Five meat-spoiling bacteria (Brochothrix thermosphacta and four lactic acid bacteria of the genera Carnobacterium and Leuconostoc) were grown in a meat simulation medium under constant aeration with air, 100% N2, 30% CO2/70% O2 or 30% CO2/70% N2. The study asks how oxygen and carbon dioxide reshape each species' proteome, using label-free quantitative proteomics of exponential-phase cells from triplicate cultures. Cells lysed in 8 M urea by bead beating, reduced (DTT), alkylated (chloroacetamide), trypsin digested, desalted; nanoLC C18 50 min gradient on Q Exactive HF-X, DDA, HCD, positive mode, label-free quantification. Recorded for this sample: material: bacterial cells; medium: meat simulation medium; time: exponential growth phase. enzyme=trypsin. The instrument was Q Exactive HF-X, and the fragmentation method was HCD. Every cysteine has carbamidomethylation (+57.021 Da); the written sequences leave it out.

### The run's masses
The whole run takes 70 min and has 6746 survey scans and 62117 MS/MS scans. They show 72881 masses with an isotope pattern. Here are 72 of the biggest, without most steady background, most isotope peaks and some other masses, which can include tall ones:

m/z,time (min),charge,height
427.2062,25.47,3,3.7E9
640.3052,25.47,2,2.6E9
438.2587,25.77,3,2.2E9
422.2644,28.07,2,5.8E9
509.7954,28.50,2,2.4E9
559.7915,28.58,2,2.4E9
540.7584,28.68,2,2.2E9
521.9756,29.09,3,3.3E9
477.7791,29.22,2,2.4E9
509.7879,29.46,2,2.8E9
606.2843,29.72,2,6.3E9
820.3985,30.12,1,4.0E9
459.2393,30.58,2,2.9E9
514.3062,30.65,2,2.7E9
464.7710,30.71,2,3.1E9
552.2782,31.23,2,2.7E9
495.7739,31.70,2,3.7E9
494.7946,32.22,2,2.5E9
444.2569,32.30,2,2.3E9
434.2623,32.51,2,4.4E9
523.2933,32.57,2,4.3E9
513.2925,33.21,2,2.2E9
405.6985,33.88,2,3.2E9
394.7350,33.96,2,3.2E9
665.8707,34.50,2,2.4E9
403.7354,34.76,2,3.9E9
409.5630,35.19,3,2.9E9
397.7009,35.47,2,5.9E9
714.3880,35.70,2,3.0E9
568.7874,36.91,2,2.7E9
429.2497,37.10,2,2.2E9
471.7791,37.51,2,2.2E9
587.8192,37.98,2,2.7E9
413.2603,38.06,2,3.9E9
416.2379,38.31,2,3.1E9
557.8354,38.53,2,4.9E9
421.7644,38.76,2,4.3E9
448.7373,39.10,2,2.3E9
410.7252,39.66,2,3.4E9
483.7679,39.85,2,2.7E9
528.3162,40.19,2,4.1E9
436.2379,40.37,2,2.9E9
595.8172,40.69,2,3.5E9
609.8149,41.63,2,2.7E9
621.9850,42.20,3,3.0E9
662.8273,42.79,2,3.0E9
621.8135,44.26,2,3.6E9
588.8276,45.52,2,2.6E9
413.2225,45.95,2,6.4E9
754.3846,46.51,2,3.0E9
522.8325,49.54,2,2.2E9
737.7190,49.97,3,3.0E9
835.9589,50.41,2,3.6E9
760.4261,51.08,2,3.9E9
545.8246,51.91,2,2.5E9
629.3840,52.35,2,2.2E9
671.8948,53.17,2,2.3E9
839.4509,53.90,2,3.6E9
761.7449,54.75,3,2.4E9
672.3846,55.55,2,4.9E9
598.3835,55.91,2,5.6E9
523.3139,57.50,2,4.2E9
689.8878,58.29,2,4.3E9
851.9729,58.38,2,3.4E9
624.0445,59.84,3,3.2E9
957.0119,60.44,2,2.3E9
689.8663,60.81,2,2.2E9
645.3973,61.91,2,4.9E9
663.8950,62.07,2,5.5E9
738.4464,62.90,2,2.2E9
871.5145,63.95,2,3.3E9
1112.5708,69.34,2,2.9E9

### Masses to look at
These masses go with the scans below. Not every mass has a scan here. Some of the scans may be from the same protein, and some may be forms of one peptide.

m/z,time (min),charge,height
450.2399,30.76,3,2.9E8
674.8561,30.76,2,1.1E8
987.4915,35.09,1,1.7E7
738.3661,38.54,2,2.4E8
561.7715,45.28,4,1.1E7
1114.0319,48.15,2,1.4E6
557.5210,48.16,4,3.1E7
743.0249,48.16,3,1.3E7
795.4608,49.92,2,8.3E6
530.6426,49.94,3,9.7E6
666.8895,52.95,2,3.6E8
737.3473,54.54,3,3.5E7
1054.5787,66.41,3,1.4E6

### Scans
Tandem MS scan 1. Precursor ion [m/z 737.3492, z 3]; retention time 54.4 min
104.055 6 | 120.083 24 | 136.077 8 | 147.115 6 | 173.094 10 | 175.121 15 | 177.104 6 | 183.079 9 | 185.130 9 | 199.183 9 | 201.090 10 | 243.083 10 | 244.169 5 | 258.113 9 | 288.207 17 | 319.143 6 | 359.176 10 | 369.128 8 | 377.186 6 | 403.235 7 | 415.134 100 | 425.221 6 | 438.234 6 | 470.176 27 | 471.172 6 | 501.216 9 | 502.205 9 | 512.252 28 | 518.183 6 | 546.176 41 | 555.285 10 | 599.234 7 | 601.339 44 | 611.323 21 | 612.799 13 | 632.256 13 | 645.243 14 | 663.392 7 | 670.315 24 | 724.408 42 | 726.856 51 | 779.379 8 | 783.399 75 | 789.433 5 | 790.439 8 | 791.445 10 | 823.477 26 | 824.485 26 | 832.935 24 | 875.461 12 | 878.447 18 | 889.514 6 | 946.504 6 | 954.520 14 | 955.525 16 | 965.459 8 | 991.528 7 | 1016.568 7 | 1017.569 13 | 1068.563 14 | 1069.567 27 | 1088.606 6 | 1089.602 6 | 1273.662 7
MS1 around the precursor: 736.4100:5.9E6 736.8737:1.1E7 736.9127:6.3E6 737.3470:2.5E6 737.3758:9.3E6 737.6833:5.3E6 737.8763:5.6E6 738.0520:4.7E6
Candidate: (pyro)-QMGDMVIIDDYAHHPSEIR
Confidence: 0.99
Peaks accounted for:
y1	175.121
y2	288.207
y5	601.339
y7	875.461
y7^2	438.234
y8	946.504
y9^2	555.285
y10^2	612.799
y11^2	670.315
y12^2	726.856
y13^2	783.399
y14^2	832.935
b2	243.083
b4	415.134
b5	546.176
b6	645.243
a5	518.183
immonium M	104.055
immonium Y	136.077
Probably mixed in: EAGFNMVLVSSYR (2+), giving b2 201.090, b3 258.113, y3 425.221, y4 512.252, y5 611.323, y6 724.408, y7 823.477, y8 954.520, y9 1068.563

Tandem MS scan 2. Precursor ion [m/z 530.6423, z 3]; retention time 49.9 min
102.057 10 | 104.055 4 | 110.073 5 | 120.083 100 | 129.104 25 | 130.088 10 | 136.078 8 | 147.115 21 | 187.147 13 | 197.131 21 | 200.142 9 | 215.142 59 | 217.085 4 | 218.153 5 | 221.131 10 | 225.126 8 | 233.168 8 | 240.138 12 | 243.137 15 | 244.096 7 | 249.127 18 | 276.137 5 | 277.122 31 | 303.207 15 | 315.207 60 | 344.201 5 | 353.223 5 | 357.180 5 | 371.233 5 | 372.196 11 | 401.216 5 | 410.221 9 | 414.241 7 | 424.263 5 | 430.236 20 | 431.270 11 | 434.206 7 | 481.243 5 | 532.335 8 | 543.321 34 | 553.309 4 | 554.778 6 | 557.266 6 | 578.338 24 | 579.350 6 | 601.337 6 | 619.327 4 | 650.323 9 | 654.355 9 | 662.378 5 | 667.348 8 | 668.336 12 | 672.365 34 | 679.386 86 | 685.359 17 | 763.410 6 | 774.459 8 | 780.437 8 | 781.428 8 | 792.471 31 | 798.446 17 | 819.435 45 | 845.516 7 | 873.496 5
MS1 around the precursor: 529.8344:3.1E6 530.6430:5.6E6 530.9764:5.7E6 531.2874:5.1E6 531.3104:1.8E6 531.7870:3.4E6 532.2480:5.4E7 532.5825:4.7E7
Candidate: EKIAENLLTFQGVK
Confidence: 0.99
Peaks accounted for:
y1	147.115
y3	303.207
y4	431.270
y5	578.338
y6	679.386
y7	792.471
b3	371.233
b6	685.359
b7	798.446
y1-H2O	129.104
y1-NH3	130.088
y4-NH3	414.241
y7-H2O	774.459
y11-H2O^2	601.337
b2-H2O	240.138
b3-H2O	353.223
b4-H2O	424.263
b5-H2O	553.309
b6-H2O	667.348
b6-NH3	668.336
b7-H2O	780.437
a1	102.057
int. LT-CO	187.147
int. LT-H2O	197.131
int. LT	215.142
int. TF-CO	221.131
int. EN	244.096
int. TF	249.127
int. FQ	276.137
int. ENL	357.180
int. TFQG	434.206
immonium F	120.083

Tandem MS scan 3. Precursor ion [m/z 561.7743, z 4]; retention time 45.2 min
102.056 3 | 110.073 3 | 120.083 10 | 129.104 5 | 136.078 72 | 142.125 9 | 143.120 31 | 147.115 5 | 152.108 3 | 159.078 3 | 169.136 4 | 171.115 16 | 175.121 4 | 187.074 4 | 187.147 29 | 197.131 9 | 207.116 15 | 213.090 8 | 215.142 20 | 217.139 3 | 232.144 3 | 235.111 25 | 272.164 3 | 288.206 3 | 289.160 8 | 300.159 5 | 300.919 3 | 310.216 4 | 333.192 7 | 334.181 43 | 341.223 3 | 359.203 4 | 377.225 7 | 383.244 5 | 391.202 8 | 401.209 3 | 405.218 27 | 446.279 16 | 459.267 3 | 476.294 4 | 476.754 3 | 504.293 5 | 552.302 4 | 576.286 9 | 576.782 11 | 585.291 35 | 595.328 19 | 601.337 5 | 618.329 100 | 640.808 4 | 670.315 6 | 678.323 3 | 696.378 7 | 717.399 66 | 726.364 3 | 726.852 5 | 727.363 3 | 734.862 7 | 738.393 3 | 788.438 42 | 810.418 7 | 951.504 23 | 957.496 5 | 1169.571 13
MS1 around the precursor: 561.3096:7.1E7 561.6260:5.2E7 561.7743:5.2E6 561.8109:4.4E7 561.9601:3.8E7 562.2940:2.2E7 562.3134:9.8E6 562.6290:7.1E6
Candidate: QMGDM(ox)VIIDDYAHHPSEIR with an M+1 precursor
Confidence: 0.25
Other contenders: QM(ox)GDMVIIDDYAHHPSEIR with an M+1 precursor (0.15)
The peaks do not settle the modification site.
Peaks accounted for (top candidate):
y1	175.121
y2	288.206
y5	601.337
y6	738.393
y11^2	670.315
y12^2	726.852
immonium E	102.056
immonium H	110.073
immonium Y	136.078

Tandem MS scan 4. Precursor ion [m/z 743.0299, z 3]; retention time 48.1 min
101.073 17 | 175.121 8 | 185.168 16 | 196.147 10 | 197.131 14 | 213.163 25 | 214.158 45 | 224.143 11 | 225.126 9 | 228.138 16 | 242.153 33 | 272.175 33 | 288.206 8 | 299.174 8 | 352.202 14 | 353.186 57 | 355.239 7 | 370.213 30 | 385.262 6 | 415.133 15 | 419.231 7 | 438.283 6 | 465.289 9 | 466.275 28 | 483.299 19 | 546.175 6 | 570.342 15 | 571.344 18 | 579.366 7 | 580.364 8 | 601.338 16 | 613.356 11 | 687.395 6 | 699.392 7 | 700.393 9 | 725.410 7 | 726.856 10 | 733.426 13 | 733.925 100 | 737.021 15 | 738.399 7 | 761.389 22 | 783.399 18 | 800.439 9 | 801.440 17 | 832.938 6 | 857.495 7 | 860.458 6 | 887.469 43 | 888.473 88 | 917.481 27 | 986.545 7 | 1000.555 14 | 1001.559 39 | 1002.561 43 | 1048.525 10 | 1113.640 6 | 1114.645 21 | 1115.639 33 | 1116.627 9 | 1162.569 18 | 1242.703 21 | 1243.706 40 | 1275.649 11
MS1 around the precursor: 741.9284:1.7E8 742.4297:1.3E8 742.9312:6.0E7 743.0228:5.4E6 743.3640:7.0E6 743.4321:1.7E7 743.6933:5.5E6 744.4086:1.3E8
Against scan 1, this peptide measures about 17.04 Da heavier. The peaks in common include that scan's y1, y2, y5, y12^2, y13^2 and y14^2.
Candidate: QMGDMVIIDDYAHHPSEIR
Confidence: 0.90
Peaks accounted for:
y1	175.121
y2	288.206
y5	601.338
y6	738.399
y12^2	726.856
y13^2	783.399
y14^2	832.938
b4-NH3	415.133
b5-NH3	546.175
a1	101.073
parent-H2O^3	737.021
Probably mixed in: QIQLISTEGQIPR (2+), giving b2 242.153, y2 272.175, b3 370.213, y3 385.262, b4 483.299, y5 570.342, y6 699.392, y7 800.439, y8 887.469, y9 1000.555, y10 1113.640

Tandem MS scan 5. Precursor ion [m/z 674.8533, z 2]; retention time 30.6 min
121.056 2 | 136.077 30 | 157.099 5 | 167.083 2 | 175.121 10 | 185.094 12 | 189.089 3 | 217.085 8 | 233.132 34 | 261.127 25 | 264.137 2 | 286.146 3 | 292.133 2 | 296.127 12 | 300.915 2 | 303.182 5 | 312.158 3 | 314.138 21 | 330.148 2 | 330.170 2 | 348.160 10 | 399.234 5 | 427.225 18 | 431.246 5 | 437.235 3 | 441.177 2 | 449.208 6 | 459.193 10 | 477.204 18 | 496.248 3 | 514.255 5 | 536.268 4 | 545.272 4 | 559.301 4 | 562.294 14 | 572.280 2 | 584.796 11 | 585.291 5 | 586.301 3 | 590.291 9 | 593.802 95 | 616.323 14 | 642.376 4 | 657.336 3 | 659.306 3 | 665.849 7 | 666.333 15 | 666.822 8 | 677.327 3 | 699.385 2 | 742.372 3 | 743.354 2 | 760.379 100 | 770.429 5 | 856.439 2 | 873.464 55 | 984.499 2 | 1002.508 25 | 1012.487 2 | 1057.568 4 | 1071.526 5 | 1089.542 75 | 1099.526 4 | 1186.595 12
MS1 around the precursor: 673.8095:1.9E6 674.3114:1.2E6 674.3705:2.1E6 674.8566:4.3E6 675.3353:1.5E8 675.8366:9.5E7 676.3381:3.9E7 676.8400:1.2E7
Candidate: QYTSVAITGSHGK
Confidence: 0.55
Peaks accounted for:
y6	586.301
y7	699.385
y8	770.429
y11	1057.568
b2	292.133
a2	264.137
parent-H2O^2	665.849
parent-NH3^2	666.333
immonium Y	136.077

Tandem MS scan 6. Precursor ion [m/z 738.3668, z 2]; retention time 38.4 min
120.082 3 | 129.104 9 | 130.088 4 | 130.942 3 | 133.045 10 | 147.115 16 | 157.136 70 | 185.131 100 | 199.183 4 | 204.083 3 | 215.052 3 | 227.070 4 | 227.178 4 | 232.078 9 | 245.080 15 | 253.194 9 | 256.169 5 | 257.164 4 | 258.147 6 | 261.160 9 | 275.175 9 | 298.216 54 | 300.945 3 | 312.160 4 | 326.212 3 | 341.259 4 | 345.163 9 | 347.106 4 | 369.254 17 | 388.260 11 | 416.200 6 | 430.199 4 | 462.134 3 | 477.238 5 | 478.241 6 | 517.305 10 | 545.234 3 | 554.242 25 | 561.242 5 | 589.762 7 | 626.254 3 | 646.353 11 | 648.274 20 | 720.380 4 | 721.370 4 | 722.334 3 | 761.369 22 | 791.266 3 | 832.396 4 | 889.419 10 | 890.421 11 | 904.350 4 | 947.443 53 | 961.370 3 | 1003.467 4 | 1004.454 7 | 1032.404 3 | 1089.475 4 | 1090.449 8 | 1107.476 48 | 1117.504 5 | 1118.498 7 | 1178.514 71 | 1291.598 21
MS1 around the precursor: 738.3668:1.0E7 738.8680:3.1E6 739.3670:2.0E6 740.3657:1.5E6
Candidate: AIIACGEDEELQK
Confidence: 0.99
Peaks accounted for:
y1	147.115
y2	275.175
y3	388.260
y4	517.305
y5	646.353
y7	890.421
y8	947.443
y9	1107.476
y9^2	554.242
y10	1178.514
y10^2	589.762
y11	1291.598
b2	185.131
b3	298.216
b4	369.254
y1-H2O	129.104
y1-NH3	130.088
y2-H2O	257.164
y2-NH3	258.147
y9-H2O	1089.475
y9-NH3	1090.449
y9-H2O^2	545.234
a2	157.136
a4	341.259
int. II-CO	199.183
int. AC-CO	204.083
int. ED-H2O	227.070
int. II	227.178
int. AC	232.078
int. ED	245.080
int. IAC	345.163
int. CGE	347.106
int. CGED	462.134
immonium C(cam)	133.045

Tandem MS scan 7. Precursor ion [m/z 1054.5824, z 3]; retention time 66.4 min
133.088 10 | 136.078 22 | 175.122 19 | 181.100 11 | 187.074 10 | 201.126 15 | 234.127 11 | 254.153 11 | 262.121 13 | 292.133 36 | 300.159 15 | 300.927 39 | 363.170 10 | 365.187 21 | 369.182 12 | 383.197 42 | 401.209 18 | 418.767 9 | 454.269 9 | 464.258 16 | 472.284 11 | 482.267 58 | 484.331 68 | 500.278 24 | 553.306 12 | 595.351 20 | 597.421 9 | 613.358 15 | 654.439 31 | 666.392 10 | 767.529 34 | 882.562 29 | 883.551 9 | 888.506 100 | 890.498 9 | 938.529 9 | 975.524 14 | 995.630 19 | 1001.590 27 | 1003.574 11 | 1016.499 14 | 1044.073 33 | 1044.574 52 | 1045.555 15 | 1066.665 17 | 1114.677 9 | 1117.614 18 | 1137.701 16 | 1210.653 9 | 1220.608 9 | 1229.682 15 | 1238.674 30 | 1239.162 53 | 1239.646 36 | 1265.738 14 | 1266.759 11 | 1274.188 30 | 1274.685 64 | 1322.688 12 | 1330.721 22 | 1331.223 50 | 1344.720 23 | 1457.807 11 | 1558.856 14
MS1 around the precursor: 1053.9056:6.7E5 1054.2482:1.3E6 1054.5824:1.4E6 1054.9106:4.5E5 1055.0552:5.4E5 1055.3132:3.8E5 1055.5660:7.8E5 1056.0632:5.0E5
Candidate: EGLTVIAGNAFPDTHEEIQ(deam)AALDLGIPVIR with an M+1 precursor
Confidence: 0.40
Other contenders: EGLTVIAGNAFPDTHEEIQAALDLGIPVIR with an M+2 precursor (0.35); EGLTVIAGN(deam)AFPDTHEEIQAALDLGIPVIR with an M+1 precursor (0.15)
The 1 Da shift has two readings: isotope or deamidation.
Peaks accounted for (top candidate):
y1	175.122
y4	484.331
y5	597.421
y6	654.439
y7	767.529
y8	882.562
y9	995.630
y10	1066.665
y11	1137.701
y12	1266.759
y17^2	938.529
y19^2	1044.574
y22^2	1210.653
y23^2	1239.162
y24^2	1274.685
y25^2	1331.223
b2	187.074
b3	300.159
b4	401.209
b5	500.278
b6	613.358
y25-NH3^2	1322.688
b4-H2O	383.197
b5-H2O	482.267
b6-H2O	595.351
b7-H2O	666.392
a5	472.284

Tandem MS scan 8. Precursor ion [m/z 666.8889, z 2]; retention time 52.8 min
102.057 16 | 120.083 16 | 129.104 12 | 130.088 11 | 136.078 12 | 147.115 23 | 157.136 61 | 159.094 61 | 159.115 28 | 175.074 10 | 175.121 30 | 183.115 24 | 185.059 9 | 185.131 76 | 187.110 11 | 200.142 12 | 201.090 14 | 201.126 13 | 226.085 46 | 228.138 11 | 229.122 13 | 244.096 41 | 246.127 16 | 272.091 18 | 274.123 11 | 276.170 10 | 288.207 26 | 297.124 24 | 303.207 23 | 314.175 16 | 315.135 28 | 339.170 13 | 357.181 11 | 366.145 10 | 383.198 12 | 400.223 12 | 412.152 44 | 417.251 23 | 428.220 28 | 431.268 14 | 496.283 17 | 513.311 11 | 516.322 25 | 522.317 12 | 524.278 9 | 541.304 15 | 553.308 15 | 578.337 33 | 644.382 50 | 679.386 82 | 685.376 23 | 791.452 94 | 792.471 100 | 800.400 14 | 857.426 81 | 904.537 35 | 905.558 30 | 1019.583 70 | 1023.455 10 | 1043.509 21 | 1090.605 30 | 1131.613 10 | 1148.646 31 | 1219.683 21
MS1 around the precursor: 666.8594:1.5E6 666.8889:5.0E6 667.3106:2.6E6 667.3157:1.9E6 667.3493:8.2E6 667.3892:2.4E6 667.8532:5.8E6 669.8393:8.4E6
Against scan 2, this peptide measures about 257.14 Da lighter. Shared peaks include scan 2's y1, y3, y4, y5, y6 and y7. Shifted by that mass: scan 2's b6 to 428.220 (b4 here), b7 to 541.304 (b5 here).
Candidate: IAENLLTFQGVK
Confidence: 0.99
Peaks accounted for:
y1	147.115
y3	303.207
y4	431.268
y5	578.337
y6	679.386
y7	792.471
y8	905.558
y10	1148.646
y11	1219.683
b2	185.131
b3	314.175
b4	428.220
b5	541.304
y1-H2O	129.104
y1-NH3	130.088
y10-NH3	1131.613
b5-NH3	524.278
a2	157.136
a4	400.223
a5	513.311
int. ENL-H2O	339.170
int. ENL	357.181
immonium E	102.057
immonium F	120.083
Probably mixed in: ENADLFQVEIR (2+), giving y1 175.121, b2 244.096, y2 288.207, b3 315.135, y3 417.251, y4 516.322, y5 644.382, y6 791.452, y7 904.537, y9 1090.605

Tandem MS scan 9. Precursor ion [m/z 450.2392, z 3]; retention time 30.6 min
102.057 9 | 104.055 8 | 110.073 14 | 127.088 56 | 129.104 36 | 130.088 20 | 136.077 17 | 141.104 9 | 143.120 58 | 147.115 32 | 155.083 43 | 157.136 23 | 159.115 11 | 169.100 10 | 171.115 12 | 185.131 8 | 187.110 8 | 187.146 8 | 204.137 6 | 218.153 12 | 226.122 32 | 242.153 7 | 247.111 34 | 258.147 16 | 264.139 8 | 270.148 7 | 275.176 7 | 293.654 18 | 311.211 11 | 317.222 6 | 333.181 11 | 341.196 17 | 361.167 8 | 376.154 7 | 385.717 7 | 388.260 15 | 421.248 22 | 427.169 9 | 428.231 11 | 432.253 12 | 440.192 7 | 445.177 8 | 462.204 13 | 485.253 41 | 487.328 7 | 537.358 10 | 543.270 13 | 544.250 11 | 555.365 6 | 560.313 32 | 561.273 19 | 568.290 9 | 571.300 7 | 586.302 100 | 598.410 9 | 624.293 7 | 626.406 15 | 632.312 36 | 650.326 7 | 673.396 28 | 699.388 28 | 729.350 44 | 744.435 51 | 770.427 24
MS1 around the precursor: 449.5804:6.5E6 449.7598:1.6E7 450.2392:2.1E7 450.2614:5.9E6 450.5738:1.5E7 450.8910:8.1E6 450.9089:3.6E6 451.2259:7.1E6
Candidate: QYTSVAITGSHGK
Confidence: 0.99
Peaks accounted for:
y1	147.115
y2	204.137
y3	341.196
y4	428.231
y5	485.253
y6	586.302
y6^2	293.654
y7	699.388
y8	770.427
y8^2	385.717
b6	650.326
y1-H2O	129.104
y1-NH3	130.088
y2-NH3	187.110
y6-H2O	568.290
b3-NH3	376.154
b4-H2O	462.204
b5-H2O	561.273
b6-H2O	632.312
a2	264.139
int. SVA	258.147
immonium H	110.073
immonium Y	136.077
Probably mixed in: GPAINEVAK (2+), giving b2 155.083, y2 218.153, b3 226.122, y3 317.222, y5 560.313, y6 673.396, y7 744.435

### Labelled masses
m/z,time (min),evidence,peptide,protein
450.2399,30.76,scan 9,QYTSVAITGSHGK,murC
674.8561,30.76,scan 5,QYTSVAITGSHGK (uncertain),"murC, if the peptide is right"
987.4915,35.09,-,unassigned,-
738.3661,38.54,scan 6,AIIACGEDEELQK,murC
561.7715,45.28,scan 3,QMGDM(ox)VIIDDYAHHPSEIR with an M+1 precursor (only a guess),"murC, if the peptide is right"
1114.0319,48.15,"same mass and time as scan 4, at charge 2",QMGDMVIIDDYAHHPSEIR,murC
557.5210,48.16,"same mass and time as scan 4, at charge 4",QMGDMVIIDDYAHHPSEIR,murC
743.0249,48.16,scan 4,QMGDMVIIDDYAHHPSEIR,murC
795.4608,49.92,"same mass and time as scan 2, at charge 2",EKIAENLLTFQGVK,murC
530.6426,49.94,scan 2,EKIAENLLTFQGVK,murC
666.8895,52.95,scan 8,IAENLLTFQGVK,murC
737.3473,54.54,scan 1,(pyro)-QMGDMVIIDDYAHHPSEIR,murC
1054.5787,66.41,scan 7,EGLTVIAGNAFPDTHEEIQ(deam)AALDLGIPVIR with an M+1 precursor (uncertain),murC

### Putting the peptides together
- Scans 1, 2, 4, 6, 7, 8 and 9: 6 peptides of UDP-N-acetylmuramate--L-alanine ligase (murC, A0AAW8RB66). These scans cover residues 63-92, 103-115, 202-214, 286-299 and 306-324 of its 443 residues. Scans 3 and 5 may belong here too.